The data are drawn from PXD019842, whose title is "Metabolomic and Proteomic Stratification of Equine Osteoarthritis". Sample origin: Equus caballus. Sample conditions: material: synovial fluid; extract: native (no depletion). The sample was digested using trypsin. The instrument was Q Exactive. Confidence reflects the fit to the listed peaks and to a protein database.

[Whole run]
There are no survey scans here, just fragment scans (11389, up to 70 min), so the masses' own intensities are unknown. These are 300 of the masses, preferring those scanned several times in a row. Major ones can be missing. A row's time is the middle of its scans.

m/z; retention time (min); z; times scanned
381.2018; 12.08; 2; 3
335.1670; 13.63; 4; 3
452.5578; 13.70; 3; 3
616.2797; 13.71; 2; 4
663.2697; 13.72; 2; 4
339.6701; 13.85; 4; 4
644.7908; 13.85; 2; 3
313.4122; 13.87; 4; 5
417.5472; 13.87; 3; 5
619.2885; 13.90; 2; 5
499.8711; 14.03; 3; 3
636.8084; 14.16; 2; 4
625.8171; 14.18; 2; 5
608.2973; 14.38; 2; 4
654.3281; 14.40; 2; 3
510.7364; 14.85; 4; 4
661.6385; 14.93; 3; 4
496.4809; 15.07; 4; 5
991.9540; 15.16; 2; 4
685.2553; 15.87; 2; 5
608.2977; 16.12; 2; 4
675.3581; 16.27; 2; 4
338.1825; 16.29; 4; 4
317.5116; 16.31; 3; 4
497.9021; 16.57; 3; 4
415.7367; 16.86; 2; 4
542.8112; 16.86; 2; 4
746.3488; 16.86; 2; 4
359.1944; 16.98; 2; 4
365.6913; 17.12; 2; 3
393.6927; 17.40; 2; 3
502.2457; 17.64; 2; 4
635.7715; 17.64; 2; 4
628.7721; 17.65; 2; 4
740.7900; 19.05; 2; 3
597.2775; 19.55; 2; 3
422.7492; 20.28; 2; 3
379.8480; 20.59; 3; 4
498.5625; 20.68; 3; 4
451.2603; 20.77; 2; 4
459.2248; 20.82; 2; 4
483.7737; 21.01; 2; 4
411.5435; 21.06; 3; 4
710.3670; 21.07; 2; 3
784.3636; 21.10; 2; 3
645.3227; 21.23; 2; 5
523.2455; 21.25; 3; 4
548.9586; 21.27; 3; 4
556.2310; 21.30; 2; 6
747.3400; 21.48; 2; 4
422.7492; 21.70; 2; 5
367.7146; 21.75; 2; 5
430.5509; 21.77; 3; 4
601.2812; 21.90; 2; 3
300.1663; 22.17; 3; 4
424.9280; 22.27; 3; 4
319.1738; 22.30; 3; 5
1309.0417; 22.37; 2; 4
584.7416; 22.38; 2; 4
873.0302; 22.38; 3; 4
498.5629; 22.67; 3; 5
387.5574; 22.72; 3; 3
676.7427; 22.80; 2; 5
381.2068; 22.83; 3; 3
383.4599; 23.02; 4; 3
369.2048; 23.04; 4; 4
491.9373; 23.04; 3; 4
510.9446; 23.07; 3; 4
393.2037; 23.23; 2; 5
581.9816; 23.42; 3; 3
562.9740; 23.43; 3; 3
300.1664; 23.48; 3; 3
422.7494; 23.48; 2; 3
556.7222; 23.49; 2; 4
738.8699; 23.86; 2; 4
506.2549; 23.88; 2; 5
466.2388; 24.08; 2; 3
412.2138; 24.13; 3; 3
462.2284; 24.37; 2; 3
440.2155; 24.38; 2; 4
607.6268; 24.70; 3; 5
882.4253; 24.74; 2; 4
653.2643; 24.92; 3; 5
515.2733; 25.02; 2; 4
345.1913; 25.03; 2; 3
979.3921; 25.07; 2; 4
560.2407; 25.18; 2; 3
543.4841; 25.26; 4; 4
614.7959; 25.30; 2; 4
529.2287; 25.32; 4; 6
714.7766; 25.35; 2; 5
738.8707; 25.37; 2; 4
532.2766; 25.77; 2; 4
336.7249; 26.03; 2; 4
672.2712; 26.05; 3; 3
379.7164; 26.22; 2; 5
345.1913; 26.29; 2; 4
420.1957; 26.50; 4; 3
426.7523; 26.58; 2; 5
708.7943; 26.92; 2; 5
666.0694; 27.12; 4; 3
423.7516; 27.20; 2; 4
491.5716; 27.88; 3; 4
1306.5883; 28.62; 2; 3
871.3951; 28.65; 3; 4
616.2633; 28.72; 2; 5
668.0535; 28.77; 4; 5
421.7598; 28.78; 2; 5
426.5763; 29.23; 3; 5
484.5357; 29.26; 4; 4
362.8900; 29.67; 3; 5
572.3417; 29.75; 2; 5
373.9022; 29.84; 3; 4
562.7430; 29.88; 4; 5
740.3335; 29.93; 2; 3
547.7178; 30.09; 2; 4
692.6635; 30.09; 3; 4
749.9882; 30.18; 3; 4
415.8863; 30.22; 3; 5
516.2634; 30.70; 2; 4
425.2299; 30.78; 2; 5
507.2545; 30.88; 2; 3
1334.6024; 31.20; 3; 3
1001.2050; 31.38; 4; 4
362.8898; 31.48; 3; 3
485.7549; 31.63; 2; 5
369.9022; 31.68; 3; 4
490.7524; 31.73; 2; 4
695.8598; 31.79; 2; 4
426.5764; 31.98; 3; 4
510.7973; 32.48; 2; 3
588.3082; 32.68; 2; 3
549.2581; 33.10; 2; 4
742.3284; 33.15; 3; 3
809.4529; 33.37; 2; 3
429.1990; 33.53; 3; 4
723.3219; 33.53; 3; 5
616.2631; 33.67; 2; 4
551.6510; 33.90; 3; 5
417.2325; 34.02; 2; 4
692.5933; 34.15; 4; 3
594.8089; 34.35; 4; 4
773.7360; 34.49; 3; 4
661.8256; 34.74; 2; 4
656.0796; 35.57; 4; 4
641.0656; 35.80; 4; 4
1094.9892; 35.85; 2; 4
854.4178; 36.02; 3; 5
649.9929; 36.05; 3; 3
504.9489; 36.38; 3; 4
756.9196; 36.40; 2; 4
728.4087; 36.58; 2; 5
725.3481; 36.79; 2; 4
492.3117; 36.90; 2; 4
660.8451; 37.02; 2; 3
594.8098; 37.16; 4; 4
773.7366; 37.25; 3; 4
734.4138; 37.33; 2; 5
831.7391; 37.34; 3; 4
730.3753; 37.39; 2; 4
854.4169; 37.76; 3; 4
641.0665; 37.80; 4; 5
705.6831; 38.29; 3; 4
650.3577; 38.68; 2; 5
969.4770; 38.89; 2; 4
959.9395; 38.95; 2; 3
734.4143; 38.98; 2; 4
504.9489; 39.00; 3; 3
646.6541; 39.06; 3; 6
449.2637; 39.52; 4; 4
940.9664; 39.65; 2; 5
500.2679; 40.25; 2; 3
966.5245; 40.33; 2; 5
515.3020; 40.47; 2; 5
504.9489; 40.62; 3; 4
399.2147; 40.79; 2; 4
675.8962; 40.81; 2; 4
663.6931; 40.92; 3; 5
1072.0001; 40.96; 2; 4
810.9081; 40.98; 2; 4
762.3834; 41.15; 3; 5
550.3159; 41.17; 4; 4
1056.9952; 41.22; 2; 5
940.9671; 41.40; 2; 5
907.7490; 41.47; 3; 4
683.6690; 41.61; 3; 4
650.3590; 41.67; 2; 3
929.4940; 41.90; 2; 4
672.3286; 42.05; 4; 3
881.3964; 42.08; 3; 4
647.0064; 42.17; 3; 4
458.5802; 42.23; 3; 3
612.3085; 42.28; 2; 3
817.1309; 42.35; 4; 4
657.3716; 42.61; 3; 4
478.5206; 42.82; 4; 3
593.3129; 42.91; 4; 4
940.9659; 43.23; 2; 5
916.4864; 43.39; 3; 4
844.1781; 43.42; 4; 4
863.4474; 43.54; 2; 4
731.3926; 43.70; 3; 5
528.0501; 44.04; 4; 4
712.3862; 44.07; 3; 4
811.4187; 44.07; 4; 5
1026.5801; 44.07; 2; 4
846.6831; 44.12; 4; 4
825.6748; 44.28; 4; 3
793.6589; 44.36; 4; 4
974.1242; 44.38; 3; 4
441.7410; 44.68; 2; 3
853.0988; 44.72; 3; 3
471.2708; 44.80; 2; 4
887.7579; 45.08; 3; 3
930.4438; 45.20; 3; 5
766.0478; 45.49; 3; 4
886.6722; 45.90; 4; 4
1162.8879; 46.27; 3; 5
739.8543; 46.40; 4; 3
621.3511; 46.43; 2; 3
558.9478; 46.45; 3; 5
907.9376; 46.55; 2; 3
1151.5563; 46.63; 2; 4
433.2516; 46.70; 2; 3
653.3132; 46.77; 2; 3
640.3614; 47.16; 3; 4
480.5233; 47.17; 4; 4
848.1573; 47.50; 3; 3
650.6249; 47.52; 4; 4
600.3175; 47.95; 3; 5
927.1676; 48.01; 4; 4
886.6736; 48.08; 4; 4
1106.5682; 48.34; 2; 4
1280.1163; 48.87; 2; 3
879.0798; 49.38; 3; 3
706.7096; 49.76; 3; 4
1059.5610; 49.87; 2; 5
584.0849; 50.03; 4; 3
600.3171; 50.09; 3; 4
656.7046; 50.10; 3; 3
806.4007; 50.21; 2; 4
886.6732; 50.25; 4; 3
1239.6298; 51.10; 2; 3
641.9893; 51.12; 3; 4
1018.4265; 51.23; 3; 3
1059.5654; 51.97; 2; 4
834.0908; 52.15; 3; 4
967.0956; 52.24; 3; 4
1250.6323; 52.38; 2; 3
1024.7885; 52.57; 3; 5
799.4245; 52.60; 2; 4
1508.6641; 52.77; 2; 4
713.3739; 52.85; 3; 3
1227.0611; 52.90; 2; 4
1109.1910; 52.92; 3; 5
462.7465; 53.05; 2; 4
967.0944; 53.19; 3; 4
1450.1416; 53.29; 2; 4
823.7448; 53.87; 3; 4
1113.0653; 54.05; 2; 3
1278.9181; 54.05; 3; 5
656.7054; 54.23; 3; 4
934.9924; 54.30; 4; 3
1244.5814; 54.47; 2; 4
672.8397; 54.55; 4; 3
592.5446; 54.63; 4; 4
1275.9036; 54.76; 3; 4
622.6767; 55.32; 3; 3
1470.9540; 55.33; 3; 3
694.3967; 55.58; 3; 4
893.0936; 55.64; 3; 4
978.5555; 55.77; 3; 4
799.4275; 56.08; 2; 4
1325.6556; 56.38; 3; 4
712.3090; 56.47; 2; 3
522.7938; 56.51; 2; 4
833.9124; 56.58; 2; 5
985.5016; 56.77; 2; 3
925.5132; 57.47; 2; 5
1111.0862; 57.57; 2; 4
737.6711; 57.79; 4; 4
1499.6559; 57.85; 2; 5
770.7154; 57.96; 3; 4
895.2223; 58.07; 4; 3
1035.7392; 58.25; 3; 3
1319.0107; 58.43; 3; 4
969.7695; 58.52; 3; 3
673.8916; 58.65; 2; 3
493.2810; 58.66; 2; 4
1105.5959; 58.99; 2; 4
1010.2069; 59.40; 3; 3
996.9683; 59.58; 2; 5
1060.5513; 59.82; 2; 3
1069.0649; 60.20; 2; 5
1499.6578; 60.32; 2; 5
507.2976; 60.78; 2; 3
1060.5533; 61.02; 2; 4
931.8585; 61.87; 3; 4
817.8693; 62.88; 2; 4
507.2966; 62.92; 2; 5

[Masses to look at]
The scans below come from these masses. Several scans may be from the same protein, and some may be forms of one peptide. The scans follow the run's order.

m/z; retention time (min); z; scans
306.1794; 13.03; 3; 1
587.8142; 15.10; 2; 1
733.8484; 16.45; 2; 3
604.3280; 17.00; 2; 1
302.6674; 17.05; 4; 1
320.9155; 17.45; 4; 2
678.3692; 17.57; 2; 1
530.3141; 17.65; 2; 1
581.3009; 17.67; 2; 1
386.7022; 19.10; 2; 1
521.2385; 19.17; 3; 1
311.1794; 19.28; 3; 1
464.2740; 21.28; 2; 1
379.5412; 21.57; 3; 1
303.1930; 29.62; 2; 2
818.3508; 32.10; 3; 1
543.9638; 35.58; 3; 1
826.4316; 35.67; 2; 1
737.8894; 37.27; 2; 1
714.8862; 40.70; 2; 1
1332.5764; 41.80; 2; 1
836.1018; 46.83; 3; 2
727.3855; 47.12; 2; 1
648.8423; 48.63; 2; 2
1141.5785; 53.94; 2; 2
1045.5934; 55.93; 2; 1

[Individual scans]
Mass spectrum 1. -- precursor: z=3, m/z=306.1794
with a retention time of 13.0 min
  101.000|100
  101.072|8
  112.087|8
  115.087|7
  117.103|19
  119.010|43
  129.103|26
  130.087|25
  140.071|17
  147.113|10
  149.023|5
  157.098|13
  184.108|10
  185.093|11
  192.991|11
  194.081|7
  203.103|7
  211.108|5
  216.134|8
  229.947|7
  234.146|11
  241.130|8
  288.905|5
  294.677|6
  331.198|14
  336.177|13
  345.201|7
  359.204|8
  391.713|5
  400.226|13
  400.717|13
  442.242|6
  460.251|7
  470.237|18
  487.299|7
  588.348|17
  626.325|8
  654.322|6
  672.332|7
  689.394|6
Peak assignments: 147.113 is y1 +K | 234.146 is y2 +S | 331.198 is y3 +P | 487.299 is y4 +R | 588.348 is y5 +T | 294.677 is y5^2+ | 689.394 is y6 +T | 345.201 is y6^2+ | 129.103 is y1-H2O | 130.087 is y1-NH3 | 216.134 is y2-H2O | 157.098 is y3-H2O^2+ | 400.226 is y7-H2O^2+ | 400.717 is y7-NH3^2+ | 211.108 is b2-NH3 | 359.204 is int TTR | 442.242 is int TRPS | 101.072 is Q immonium | 112.087 is R-NH3 immonium
Best candidate: VQTTRPSK
Reliability: very strong, 99%
Protein: a variant or close relative of Immmunoglobulin lambda light chain variable region (IGL, A0A0A1E981)

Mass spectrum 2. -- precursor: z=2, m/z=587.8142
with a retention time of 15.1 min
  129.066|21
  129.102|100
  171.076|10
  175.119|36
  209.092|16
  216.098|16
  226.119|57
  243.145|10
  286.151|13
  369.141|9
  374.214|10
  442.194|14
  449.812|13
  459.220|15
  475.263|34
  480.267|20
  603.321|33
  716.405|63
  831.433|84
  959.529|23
Peak assignments: 175.119 is y1 +R | 374.214 is y3 +AQ | 475.263 is y4 +T | 603.321 is y5 +Q | 716.405 is y6 +L | 831.433 is y7 +D | 959.529 is y8 +K | 480.267 is y8^2+ | 216.098 is b2 +TN | 459.220 is b4 +KD | 286.151 is y2-NH3 | 442.194 is b4-NH3 | 243.145 is int NK
Best candidate: TNKDLQTAQR
Reliability: very strong, 99%
Protein: Complement C3 (C3, A0A9L0RG95)

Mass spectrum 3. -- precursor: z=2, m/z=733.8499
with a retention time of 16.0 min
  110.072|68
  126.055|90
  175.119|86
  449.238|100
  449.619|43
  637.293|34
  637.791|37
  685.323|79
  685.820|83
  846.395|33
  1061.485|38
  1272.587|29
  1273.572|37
Peak assignments: 175.119 is y1 +R | 449.238 is y3 +HH | 846.395 is y7 | 1061.485 is y9 +SQ | 1272.587 is y11 +PN | 685.323 is y12^2+ +P | 637.791 is b12-H2O^2+ | 110.072 is H immonium | 685.820 is y12^2+ isotope
Best candidate: PPPNSQGPQDHHR
Reliability: very strong, 99%
Protein: Histidine-rich glycoprotein (hrg, A0A915VF08)

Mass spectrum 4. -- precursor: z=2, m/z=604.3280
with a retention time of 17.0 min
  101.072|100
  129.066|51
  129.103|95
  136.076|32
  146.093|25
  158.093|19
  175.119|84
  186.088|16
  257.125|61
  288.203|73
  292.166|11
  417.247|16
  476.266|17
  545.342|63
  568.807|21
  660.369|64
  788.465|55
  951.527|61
Peak assignments: 175.119 is y1 +R | 288.203 is y2 +L | 417.247 is y3 +E | 545.342 is y4 +K | 660.369 is y5 +D | 788.465 is y6 +K | 951.527 is y7 +Y | 476.266 is y7^2+ | 568.807 is y9^2+ +GQ | 129.066 is b2 +AG | 257.125 is b3 +Q | 158.093 is y1-NH3 | 101.072 is a2 | 186.088 is int GQ | 292.166 is int YK | 136.076 is Y immonium
Best candidate: AGQYKDKELR
Reliability: strong, 95%
Protein: Complement C3 (C3, A0A9L0RG95)

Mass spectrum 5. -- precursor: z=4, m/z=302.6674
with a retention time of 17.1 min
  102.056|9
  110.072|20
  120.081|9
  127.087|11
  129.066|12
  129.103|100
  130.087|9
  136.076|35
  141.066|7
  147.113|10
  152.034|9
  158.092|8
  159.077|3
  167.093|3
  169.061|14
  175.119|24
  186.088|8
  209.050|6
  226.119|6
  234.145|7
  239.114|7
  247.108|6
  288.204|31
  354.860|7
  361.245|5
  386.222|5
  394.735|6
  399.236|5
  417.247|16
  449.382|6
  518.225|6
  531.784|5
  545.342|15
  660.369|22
The same neutral mass as scan 4, at another charge and at about the same time. Recurring here: scan 4's b2, y1, y2, y3, y4 and y5.
Peak assignments: 175.119 is y1 +R | 288.204 is y2 +L | 417.247 is y3 +E | 545.342 is y4 +K | 660.369 is y5 +D | 394.735 is y6^2+ +K | 129.066 is b2 +AG | 158.092 is y1-NH3 | 399.236 is y3-H2O | 386.222 is y6-NH3^2+ | 531.784 is y8-NH3^2+ | 239.114 is b3-H2O | 186.088 is int GQ | 102.056 is E immonium | 136.076 is Y immonium
Best candidate: AGQYKDKELR
Reliability: very strong, 99%
Protein: Complement C3 (C3, A0A9L0RG95)

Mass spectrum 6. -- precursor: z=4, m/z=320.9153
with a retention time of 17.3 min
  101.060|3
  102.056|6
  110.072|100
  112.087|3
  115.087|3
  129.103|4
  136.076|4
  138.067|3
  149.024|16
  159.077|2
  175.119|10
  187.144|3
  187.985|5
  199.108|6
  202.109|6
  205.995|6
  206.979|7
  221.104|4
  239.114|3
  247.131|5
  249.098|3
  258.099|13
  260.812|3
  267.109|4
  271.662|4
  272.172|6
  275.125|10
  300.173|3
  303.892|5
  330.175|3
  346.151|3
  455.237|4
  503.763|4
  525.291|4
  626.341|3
Peak assignments: 175.119 is y1 +R | 272.172 is y2 +P | 271.662 is y5^2+ +GGR | 260.812 is y7^3+ +HT | 455.237 is y8^2+ +E | 503.763 is y9^2+ +P | 275.125 is b2 +HH | 138.067 is b2^2+ | 525.291 is y5-NH3 | 626.341 is y6-NH3 | 247.131 is a2 | 159.077 is int TG | 221.104 is int HT-H2O | 239.114 is int HT | 249.098 is int EH-H2O | 267.109 is int EH | 102.056 is E immonium | 110.072 is H immonium | 112.087 is R-NH3 immonium
Best candidate: HHPEHTGGRPR
Reliability: very strong, 99%
Protein: Fibronectin (FN1, Q28377)

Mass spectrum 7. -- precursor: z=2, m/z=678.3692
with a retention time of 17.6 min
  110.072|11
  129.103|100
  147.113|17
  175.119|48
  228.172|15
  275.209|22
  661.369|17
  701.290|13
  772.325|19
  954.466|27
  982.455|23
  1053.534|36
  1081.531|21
Peak assignments: 147.113 is y1 +K | 275.209 is y2 +K | 701.290 is b6 | 772.325 is b7 +A | 982.455 is b9 +PI | 1081.531 is b10 +V | 129.103 is y1-H2O | 954.466 is a9 | 1053.534 is a10
Best candidate: DGQERDAPIVKK
Reliability: strong, 90%
Protein: Fibronectin (FN1, Q28377)

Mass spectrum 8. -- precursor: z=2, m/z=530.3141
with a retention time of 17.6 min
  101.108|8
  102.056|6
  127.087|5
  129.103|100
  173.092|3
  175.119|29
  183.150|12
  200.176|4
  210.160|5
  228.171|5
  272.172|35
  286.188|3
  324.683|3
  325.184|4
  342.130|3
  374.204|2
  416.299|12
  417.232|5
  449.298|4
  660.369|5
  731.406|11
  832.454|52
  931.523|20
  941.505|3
Peak assignments: 175.119 is y1 +R | 416.299 is y3 +LK | 660.369 is y5 +ED | 731.406 is y6 +A | 832.454 is y7 +T | 931.523 is y8 +V | 228.171 is b2 +KV | 286.188 is y2-NH3 | 210.160 is b2-H2O | 101.108 is a1 | 200.176 is a2 | 173.092 is int TA | 102.056 is E immonium
Best candidate: KVTAEDLKR
Reliability: very strong, 99%
Protein: Interleukin-1 receptor accessory protein (IL1RAP, F7AWQ9)

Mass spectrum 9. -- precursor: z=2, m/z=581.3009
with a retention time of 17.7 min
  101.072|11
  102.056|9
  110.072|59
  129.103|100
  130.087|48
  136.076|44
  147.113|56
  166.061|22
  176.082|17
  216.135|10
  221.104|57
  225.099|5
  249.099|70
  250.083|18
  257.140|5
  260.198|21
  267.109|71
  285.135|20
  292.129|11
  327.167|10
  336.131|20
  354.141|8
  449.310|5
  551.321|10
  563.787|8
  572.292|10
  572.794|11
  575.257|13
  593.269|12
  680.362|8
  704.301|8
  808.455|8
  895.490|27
Peak assignments: 147.113 is y1 +K | 260.198 is y2 +L | 551.321 is y4 +YQ | 680.362 is y5 +E | 808.455 is y6 +K | 895.490 is y7 +S | 267.109 is b2 +EH | 354.141 is b3 +S | 129.103 is y1-H2O | 130.087 is y1-NH3 | 249.099 is b2-H2O | 336.131 is b3-H2O | 593.269 is b5-H2O | 102.056 is a1 | 572.292 is prec-H2O^2+ | 216.135 is int SK | 225.099 is int HS | 292.129 is int YQ | 101.072 is Q immonium | 110.072 is H immonium | 136.076 is Y immonium | 572.794 is prec-H2O^2+ isotope
Best candidate: EHSKEYQLK
Reliability: very strong, 99%
Protein: Secreted phosphoprotein 1 (SPP1, F7AYC1)

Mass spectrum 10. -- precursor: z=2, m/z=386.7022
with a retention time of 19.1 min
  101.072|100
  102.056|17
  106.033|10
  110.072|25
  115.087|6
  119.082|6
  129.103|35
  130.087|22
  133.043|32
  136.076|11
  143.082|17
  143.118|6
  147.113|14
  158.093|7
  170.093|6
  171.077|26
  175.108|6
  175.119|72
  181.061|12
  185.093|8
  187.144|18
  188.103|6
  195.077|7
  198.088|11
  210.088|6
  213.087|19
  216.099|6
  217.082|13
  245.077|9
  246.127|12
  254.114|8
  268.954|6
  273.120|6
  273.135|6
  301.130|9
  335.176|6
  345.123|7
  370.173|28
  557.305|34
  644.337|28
Peak assignments: 175.119 is y1 +R | 557.305 is y5 | 644.337 is y6 +S | 216.099 is b2 +[+57.0215]-AS | 273.120 is b3 +G | 158.093 is y1-NH3 | 370.173 is y3-NH3 | 198.088 is b2-H2O | 101.072 is a1 | 188.103 is a2 | 185.093 is int PD-CO | 213.087 is int PD
Best candidate: [+57.0215]-ASGIPDR
Reliability: strong, 85%
Runners-up: another sequence or form (very weak, 15%)
Protein: a variant or close relative of Immmunoglobulin lambda light chain variable region (IGL, A0A0A1E981)

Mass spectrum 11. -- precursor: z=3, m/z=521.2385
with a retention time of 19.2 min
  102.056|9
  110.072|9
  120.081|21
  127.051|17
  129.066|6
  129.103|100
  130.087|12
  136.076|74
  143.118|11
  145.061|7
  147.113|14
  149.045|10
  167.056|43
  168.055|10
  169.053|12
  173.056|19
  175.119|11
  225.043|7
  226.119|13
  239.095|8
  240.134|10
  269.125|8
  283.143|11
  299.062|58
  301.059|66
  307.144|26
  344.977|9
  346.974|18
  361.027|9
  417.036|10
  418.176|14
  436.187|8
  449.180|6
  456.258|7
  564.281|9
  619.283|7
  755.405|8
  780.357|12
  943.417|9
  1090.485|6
Peak assignments: 147.113 is y1 +K | 307.144 is y2 +C[+57.0215] | 436.187 is y3 +E | 564.281 is y4 +K | 780.357 is y6 +SE | 943.417 is y7 +Y | 1090.485 is y8 +F | 173.056 is b2 +GN[+0.9840] | 619.283 is b6 | 129.103 is y1-H2O | 130.087 is y1-NH3 | 418.176 is y3-H2O | 145.061 is a2 | 102.056 is E immonium | 120.081 is F immonium | 136.076 is Y immonium
Best candidate: GN[+0.9840]GNKFYSEKEC[+57.0215]K
Reliability: very strong, 98%
Protein: Protein AMBP (AMBP, A0A5F5PEG5)

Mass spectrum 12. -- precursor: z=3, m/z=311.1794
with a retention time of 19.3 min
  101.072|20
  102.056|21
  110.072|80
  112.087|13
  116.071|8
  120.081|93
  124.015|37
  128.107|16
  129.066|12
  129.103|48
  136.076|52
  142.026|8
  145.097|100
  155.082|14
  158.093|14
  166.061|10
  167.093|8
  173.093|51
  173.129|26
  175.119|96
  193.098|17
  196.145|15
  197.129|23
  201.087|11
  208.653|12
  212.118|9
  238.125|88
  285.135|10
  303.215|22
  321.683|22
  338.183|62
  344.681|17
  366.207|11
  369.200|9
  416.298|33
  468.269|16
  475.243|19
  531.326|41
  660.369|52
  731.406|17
Against scan 8, the neutral mass is about 128.10 Da lighter. Recurring here: scan 8's y1, y3, y5 and y6.
Peak assignments: 175.119 is y1 +R | 303.215 is y2 +K | 416.298 is y3 +L | 208.653 is y3^2+ | 531.326 is y4 +D | 660.369 is y5 +E | 731.406 is y6 +A | 366.207 is y6^2+ | 158.093 is y1-NH3 | 321.683 is y5-H2O^2+ | 173.129 is a2 | 102.056 is E immonium | 112.087 is R-NH3 immonium
Best candidate: VTAEDLKR
Reliability: very strong, 99%
Protein: Interleukin-1 receptor accessory protein (IL1RAP, F7AWQ9)

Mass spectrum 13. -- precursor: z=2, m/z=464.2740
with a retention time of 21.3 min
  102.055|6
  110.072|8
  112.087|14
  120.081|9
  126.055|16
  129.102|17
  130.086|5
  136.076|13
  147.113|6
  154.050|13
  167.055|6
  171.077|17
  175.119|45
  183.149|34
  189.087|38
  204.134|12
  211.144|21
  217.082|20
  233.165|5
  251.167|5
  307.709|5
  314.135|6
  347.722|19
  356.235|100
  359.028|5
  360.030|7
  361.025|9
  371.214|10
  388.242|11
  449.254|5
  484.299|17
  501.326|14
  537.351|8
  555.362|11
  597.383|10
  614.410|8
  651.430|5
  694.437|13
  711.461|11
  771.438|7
Peak assignments: 175.119 is y1 +R | 388.242 is y3 +GR | 501.326 is y4 +I | 251.167 is y4^2+ | 614.410 is y5 +L | 307.709 is y5^2+ | 711.461 is y6 +P | 356.235 is y6^2+ | 217.082 is b2 +SE | 314.135 is b3 +P | 371.214 is y3-NH3 | 484.299 is y4-NH3 | 597.383 is y5-NH3 | 694.437 is y6-NH3 | 347.722 is y6-NH3^2+ | 189.087 is a2 | 183.149 is int PL-CO | 211.144 is int PL | 537.351 is int PLIGR | 102.055 is E immonium | 112.087 is R-NH3 immonium
Best candidate: SEPLIGRR
Reliability: very strong, 99%
Protein: Fibronectin (FN1, Q28377)

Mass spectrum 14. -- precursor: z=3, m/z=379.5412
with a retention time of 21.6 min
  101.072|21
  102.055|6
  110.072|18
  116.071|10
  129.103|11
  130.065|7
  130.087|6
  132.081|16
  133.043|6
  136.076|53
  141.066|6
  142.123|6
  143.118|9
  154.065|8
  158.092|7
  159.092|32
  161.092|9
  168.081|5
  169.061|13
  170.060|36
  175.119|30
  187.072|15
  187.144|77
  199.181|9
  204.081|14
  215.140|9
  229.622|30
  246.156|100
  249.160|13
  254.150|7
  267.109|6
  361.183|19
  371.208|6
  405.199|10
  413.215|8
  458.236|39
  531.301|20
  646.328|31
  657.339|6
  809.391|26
Peak assignments: 175.119 is y1 +R | 531.301 is y4 +NNK | 646.328 is y5 +N[+0.9840] | 809.391 is y6 +Y | 405.199 is y6^2+ | 215.140 is b2 +TL | 158.092 is y1-NH3 | 187.144 is a2 | 136.076 is Y immonium
Best candidate: TLIYN[+0.9840]NNKR
Reliability: strong, 95%
Protein: a variant or close relative of Immmunoglobulin lambda light chain variable region (IGL, A0A0A1E981)

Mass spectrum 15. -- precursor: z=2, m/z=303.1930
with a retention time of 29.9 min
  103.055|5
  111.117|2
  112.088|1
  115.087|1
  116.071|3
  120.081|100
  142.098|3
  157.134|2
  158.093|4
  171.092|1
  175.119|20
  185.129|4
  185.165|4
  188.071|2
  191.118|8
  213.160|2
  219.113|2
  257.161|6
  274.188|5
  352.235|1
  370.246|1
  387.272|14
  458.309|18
Peak assignments: none made
Best candidate: no peptide assigned

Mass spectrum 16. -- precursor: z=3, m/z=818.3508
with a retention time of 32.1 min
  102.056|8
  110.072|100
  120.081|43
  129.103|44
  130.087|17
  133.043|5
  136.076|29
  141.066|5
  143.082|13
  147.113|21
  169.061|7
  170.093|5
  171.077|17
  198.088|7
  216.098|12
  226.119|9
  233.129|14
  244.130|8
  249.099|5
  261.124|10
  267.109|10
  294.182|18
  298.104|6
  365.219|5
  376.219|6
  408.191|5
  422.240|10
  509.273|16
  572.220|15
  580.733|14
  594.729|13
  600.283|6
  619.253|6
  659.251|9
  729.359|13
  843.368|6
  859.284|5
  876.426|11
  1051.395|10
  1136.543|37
Peak assignments: none made
Best candidate: unassigned

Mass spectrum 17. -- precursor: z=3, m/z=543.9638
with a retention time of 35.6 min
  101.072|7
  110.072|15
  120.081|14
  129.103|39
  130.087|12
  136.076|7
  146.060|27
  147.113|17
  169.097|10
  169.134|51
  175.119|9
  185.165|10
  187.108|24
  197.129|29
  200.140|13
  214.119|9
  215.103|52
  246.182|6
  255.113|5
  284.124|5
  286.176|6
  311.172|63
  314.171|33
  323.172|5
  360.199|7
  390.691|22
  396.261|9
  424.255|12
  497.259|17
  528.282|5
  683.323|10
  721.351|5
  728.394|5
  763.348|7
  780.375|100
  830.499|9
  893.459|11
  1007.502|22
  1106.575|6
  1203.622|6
Peak assignments: 175.119 is y1 +R | 360.199 is y3 +GQ | 497.259 is y4 +H | 683.323 is y6 +GE | 780.375 is y7 +P | 390.691 is y7^2+ | 893.459 is y8 +L | 1007.502 is y9 +N | 1106.575 is y10 +V | 1203.622 is y11 +P | 215.103 is b2 +VD | 314.171 is b3 +V | 763.348 is y7-NH3 | 187.108 is a2 | 286.176 is a3 | 169.134 is int PV-CO | 197.129 is int PV | 214.119 is int VN | 284.124 is int PGE | 311.172 is int PVN | 424.255 is int LPVN | 101.072 is Q immonium | 110.072 is H immonium
Best candidate: VDVLPVNLPGEHGQR
Reliability: very strong, 99%
Protein: Fibronectin (FN1, Q28377)

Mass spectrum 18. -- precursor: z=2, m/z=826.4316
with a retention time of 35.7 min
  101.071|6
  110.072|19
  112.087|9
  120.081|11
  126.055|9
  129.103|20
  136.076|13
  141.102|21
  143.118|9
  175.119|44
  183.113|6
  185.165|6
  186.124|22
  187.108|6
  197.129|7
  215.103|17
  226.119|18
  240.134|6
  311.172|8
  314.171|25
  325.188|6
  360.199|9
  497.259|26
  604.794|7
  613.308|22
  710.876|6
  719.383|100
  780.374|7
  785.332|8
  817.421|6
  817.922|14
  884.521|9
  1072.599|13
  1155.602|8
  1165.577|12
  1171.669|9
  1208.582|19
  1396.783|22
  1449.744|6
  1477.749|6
Peak assignments: 175.119 is y1 +R | 360.199 is y3 +GQ | 497.259 is y4 +H | 613.308 is y11^2+ | 719.383 is y13^2+ +VL | 215.103 is b2 +VD | 314.171 is b3 +V | 1155.602 is b11 | 1477.749 is b14 +HGQ | 785.332 is y7-NH3 | 1208.582 is y11-NH3 | 604.794 is y11-NH3^2+ | 710.876 is y13-NH3^2+ | 187.108 is a2 | 1449.744 is a14 | 817.421 is prec-H2O^2+ | 817.922 is prec-NH3^2+ | 197.129 is int PV | 311.172 is int PVN | 325.188 is int NLP | 101.071 is Q immonium | 110.072 is H immonium | 112.087 is R-NH3 immonium
Best candidate: VDVLPVNLPGEHGQR and a sodium ion in place of a proton (+21.982 Da), position not fixed by the fragments
Reliability: weak, 40%
Runners-up: another sequence or form (weak, 60%)
Protein: Fibronectin (FN1, Q28377), if the peptide is right

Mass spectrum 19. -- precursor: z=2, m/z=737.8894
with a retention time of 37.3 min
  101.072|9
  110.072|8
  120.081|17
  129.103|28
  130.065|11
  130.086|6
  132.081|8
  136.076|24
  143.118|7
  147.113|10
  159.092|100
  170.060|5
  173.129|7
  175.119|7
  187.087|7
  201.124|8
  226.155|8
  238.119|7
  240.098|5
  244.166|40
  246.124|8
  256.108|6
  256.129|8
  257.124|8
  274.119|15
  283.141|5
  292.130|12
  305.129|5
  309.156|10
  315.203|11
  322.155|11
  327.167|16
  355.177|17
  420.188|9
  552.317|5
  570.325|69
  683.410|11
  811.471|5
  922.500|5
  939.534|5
Peak assignments: 147.113 is y1 +K | 244.166 is y2 +P | 315.203 is y3 +A | 570.325 is y6 +PGT | 683.410 is y7 +I | 811.471 is y8 +Q | 939.534 is y9 +Q | 129.103 is y1-H2O | 130.086 is y1-NH3 | 226.155 is y2-H2O | 552.317 is y6-H2O | 922.500 is y9-NH3 | 355.177 is b3-H2O | 238.119 is int PGT-H2O | 246.124 is int SW-CO | 256.108 is int SW-H2O | 256.129 is int PGT | 257.124 is int QQ | 274.119 is int SW | 292.130 is int YQ | 327.167 is int PGTA | 420.188 is int YQQ | 101.072 is Q immonium | 136.076 is Y immonium | 159.092 is W immonium
Best candidate: VSWYQQIPGTAPK
Reliability: very strong, 99%
Protein: a variant or close relative of Immmunoglobulin lambda light chain variable region (IGL, A0A0A1E981)

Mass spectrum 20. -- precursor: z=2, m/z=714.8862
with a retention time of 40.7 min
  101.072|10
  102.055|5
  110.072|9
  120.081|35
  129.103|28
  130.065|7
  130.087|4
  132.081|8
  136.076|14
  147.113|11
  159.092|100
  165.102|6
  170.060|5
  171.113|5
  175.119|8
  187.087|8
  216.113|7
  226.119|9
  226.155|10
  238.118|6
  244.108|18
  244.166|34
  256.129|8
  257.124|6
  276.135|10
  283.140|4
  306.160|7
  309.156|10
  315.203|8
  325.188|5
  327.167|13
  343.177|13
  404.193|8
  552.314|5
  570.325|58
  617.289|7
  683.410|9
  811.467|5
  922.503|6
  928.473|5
Peak assignments: 147.113 is y1 +K | 244.166 is y2 +P | 315.203 is y3 +A | 570.325 is y6 +PGT | 683.410 is y7 +I | 811.467 is y8 +Q | 343.177 is b3 +VGW | 130.087 is y1-NH3 | 226.155 is y2-H2O | 552.314 is y6-H2O | 922.503 is y9-NH3 | 129.103 is a2 | 216.113 is int GW-CO | 238.118 is int PGT-H2O | 244.108 is int GW | 256.129 is int PGT | 257.124 is int QQ | 276.135 is int FQ | 327.167 is int PGTA | 404.193 is int FQQ | 101.072 is Q immonium | 120.081 is F immonium | 159.092 is W immonium
Best candidate: VGWFQQIPGTAPK
Reliability: very strong, 99%
Protein: a variant or close relative of Immmunoglobulin lambda light chain variable region (IGL, A0A0A1E981)

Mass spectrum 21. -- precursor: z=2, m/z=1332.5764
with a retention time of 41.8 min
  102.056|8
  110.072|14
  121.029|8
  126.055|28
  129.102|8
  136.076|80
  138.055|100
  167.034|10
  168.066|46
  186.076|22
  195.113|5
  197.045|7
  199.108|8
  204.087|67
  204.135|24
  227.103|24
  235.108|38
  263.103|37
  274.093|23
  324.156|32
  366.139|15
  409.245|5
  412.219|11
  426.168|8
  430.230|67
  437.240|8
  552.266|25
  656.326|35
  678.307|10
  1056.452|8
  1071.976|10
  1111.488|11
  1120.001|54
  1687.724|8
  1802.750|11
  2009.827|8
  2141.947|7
Peak assignments: 204.135 is y2 +GK | 430.230 is y4 +PE | 656.326 is y6 +PE | 1687.724 is y14 | 1802.750 is y15 +D | 2141.947 is y18 +PEI | 1120.001 is y19^2+ +P | 263.103 is b2 +DF | 426.168 is b3 +Y | 129.102 is y1-H2O | 412.219 is y4-H2O | 1111.488 is y19-NH3^2+ | 235.108 is a2 | 195.113 is int PP | 199.108 is int PE-CO | 227.103 is int PE | 324.156 is int PPE | 437.240 is int PPEI | 552.266 is int PPEID | 102.056 is E immonium | 110.072 is H immonium | 136.076 is Y immonium
Best candidate: DFYPPEIDVEWQSNEHPEPEGK with a sodium ion in place of a proton (+21.982 Da) (unlocalised)
Reliability: weak, 40%
Runners-up: another sequence or form (weak, 60%)
Protein: Immunoglobulin heavy constant mu (IGHM, H9GZQ9), if the peptide is right

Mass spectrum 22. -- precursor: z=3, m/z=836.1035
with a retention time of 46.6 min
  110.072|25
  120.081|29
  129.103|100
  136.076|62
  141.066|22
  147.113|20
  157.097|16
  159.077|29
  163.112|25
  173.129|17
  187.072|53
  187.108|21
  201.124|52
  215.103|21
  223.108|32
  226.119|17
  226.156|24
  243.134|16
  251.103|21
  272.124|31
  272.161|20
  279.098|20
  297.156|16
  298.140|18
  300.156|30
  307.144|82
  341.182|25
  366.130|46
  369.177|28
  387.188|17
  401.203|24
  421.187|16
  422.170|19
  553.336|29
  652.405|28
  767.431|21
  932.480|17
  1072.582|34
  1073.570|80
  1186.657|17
Peak assignments: 147.113 is y1 +K | 307.144 is y2 +C[+57.0215] | 422.170 is y3 +N[+0.9840] | 1073.570 is y9 | 1186.657 is y10 +I | 187.072 is b2 +AD | 300.156 is b3 +L | 387.188 is b4 +S | 129.103 is y1-H2O | 369.177 is b4-H2O | 159.077 is a2 | 272.161 is a3 | 272.124 is int DVG | 341.182 is int PKD | 366.130 is int SYD | 401.203 is int SALE | 553.336 is int PKDIV | 652.405 is int PKDIVV | 136.076 is Y immonium
Best candidate: ADLSYDVGVSALEIPKDIVVN[+0.9840]C[+57.0215]K
Reliability: moderate, 80%
Runners-up: ADLSYDVGVSALEIPKDIVVNC[+57.0215]K selected as M+1 (very weak, 10%); another sequence or form (very weak, 10%)
Protein: Histidine-rich glycoprotein (hrg, A0A915VF08)

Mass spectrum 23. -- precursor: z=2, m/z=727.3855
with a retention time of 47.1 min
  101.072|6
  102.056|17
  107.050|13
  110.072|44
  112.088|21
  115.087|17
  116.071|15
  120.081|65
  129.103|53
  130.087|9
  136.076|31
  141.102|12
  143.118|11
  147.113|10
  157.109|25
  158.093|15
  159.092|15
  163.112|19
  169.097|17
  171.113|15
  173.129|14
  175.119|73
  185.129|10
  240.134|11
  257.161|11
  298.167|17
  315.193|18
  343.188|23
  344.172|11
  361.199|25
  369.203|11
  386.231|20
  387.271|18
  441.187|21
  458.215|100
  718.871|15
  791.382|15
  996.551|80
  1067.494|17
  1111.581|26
Peak assignments: 175.119 is y1 +R | 387.271 is y3 +LV | 996.551 is y8 | 1111.581 is y9 +N[+0.9840] | 343.188 is b2 +RW | 458.215 is b3 +N[+0.9840] | 791.382 is b6 +GYL | 1067.494 is b8 +FE | 157.109 is y1-H2O | 158.093 is y1-NH3 | 257.161 is y2-NH3 | 441.187 is b3-NH3 | 315.193 is a2 | 718.871 is prec-NH3^2+ | 102.056 is E immonium | 112.088 is R-NH3 immonium | 120.081 is F immonium | 136.076 is Y immonium | 159.092 is W immonium
Best candidate: RWN[+0.9840]GYLFELVR
Reliability: very strong, 99%
Protein: Histidine-rich glycoprotein (hrg, A0A915VF08)

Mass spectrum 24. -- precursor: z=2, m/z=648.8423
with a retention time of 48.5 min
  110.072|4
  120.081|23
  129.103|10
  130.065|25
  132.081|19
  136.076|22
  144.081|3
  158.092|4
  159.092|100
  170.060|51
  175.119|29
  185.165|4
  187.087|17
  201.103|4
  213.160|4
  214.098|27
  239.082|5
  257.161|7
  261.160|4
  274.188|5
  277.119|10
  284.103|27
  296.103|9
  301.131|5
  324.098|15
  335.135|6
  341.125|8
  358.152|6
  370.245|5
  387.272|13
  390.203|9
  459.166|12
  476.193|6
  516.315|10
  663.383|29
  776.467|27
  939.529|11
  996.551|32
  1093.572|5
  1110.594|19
Compared with scan 23, the neutral mass is about 157.09 Da lighter. Recurring here: scan 23's y1, y3 and y8. Shifted by that mass: scan 23's b3 to 301.131 (b2 here).
Peak assignments: 175.119 is y1 +R | 274.188 is y2 +V | 387.272 is y3 +L | 516.315 is y4 +E | 663.383 is y5 +F | 776.467 is y6 +L | 939.529 is y7 +Y | 996.551 is y8 +G | 1110.594 is y9 +N | 301.131 is b2 +WN | 358.152 is b3 +G | 158.092 is y1-NH3 | 257.161 is y2-NH3 | 370.245 is y3-NH3 | 1093.572 is y9-NH3 | 284.103 is b2-NH3 | 341.125 is b3-NH3 | 185.165 is int LV-CO | 213.160 is int LV | 261.160 is int LF | 277.119 is int FE | 335.135 is int NGY | 390.203 is int LFE | 120.081 is F immonium | 136.076 is Y immonium | 159.092 is W immonium
Best candidate: WNGYLFELVR
Reliability: very strong, 99%
Protein: Histidine-rich glycoprotein (hrg, A0A915VF08)

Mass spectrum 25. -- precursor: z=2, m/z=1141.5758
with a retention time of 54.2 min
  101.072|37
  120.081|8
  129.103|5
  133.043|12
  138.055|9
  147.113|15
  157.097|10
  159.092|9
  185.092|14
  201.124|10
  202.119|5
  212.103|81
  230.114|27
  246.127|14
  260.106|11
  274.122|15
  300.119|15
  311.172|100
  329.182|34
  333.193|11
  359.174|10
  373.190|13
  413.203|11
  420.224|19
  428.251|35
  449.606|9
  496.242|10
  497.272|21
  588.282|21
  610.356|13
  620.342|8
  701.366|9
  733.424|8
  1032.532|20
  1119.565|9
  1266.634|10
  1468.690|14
Peak assignments: 147.113 is y1 +K | 333.193 is y2 +W | 420.224 is y3 +S | 620.342 is y5 +TV | 733.424 is y6 +L | 1032.532 is y9 +PSD | 1119.565 is y10 +S | 1266.634 is y11 +F | 1468.690 is y13 +SD | 230.114 is b2 +[+57.0215]-AT | 329.182 is b3 +V | 428.251 is b4 +V | 588.282 is b5 +C[+57.0215] | 701.366 is b6 +L | 129.103 is y1-H2O | 212.103 is b2-H2O | 311.172 is b3-H2O | 101.072 is a1 | 202.119 is a2 | 157.097 is int SP-CO | 185.092 is int SP | 201.124 is int TV | 246.127 is int C[+57.0215]L-CO | 260.106 is int VC[+57.0215] | 274.122 is int C[+57.0215]L | 300.119 is int PSD | 359.174 is int VVC[+57.0215] | 373.190 is int VC[+57.0215]L | 413.203 is int PSDL | 120.081 is F immonium | 133.043 is C(cam) immonium | 159.092 is W immonium
Best candidate: [+57.0215]-ATVVC[+57.0215]LISDFSPSDLTVSWK
Reliability: moderate, 75%
Runners-up: another sequence or form (very weak, 25%)
Protein: Immmunoglobulin lambda light chain variable region (IGL, A0A0A1E981), if the peptide is right

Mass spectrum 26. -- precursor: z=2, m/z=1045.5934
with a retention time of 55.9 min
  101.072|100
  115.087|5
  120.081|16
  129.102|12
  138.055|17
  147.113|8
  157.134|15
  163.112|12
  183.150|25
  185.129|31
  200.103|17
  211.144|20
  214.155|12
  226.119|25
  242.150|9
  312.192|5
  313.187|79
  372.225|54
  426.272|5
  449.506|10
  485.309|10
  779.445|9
Peak assignments: 147.113 is y1 +K | 372.225 is y3 +PQ | 485.309 is y4 +L | 779.445 is y6 +FF | 185.129 is b2 +IA | 313.187 is b3 +Q | 426.272 is b4 +L | 129.102 is y1-H2O | 157.134 is a2 | 183.150 is int LP-CO | 200.103 is int AQ | 211.144 is int LP | 214.155 is int QL-CO | 226.119 is int PQ | 242.150 is int QL | 312.192 is int PLT | 101.072 is Q immonium | 120.081 is F immonium
Best candidate: IAQLPLTGSMSIVFFLPQK
Reliability: strong, 90%
Protein: Serpin family F member 1 (SERPINF1, A0A9L0TIY3)

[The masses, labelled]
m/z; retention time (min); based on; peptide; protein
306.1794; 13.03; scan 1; VQTTRPSK; a variant or close relative of IGL
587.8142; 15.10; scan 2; TNKDLQTAQR; Complement C3 (A0A9L0RG95)
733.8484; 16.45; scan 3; PPPNSQGPQDHHR; hrg
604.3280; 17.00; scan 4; AGQYKDKELR; Complement C3 (A0A9L0RG95)
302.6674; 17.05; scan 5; AGQYKDKELR; Complement C3 (A0A9L0RG95)
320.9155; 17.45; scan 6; HHPEHTGGRPR; FN1
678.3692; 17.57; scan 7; DGQERDAPIVKK; FN1
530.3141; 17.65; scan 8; KVTAEDLKR; IL1RAP
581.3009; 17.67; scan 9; EHSKEYQLK; SPP1
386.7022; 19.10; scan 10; [+57.0215]-ASGIPDR; a variant or close relative of IGL
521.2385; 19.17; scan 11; GN[+0.9840]GNKFYSEKEC[+57.0215]K; AMBP
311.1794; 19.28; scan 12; VTAEDLKR; IL1RAP
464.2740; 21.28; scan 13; SEPLIGRR; FN1
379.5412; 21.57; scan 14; TLIYN[+0.9840]NNKR; a variant or close relative of IGL
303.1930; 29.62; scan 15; unknown; -
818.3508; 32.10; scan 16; unknown; -
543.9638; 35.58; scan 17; VDVLPVNLPGEHGQR; FN1
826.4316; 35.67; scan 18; VDVLPVNLPGEHGQR plus a sodium ion in place of a proton (+21.982 Da), site not determined (only a guess); FN1, if the peptide is right
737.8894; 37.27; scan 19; VSWYQQIPGTAPK; a variant or close relative of IGL
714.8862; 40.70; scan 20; VGWFQQIPGTAPK; a variant or close relative of IGL
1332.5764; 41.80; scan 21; DFYPPEIDVEWQSNEHPEPEGK + a sodium ion in place of a proton (+21.982 Da) (site open) (only a guess); IGHM, if the peptide is right
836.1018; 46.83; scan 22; ADLSYDVGVSALEIPKDIVVN[+0.9840]C[+57.0215]K (uncertain); hrg
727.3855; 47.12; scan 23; RWN[+0.9840]GYLFELVR; hrg
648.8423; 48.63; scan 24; WNGYLFELVR; hrg
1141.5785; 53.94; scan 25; [+57.0215]-ATVVC[+57.0215]LISDFSPSDLTVSWK (uncertain); IGL, if the peptide is right
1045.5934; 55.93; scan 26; IAQLPLTGSMSIVFFLPQK; SERPINF1

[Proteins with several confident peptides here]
- Scans 1, 10, 14, 19 and 20: 5 peptides of Immmunoglobulin lambda light chain variable region (IGL, A0A0A1E981) or of its close relatives. Scan 25 may belong here too.
- Scans 2, 4 and 5: 2 peptides of Complement C3 (C3, A0A9L0RG95). These scans cover residues 720-729 and 755-764 of its 1736 residues.
- Scans 3, 22, 23 and 24: 4 peptides of Histidine-rich glycoprotein (hrg, A0A915VF08). These scans cover residues 45-55, 223-245 and 400-412 of its 509 residues.
- Scans 6, 7, 13 and 17: 4 peptides of Fibronectin (FN1, Q28377). These scans cover residues 939-953, 1158-1169, 1483-1493 and 2073-2080 of its 2477 residues. Scan 18 may belong here too.
- Scans 8 and 12: 2 peptides of Interleukin-1 receptor accessory protein (IL1RAP, F7AWQ9). These scans cover residues 337-345 of its 704 residues.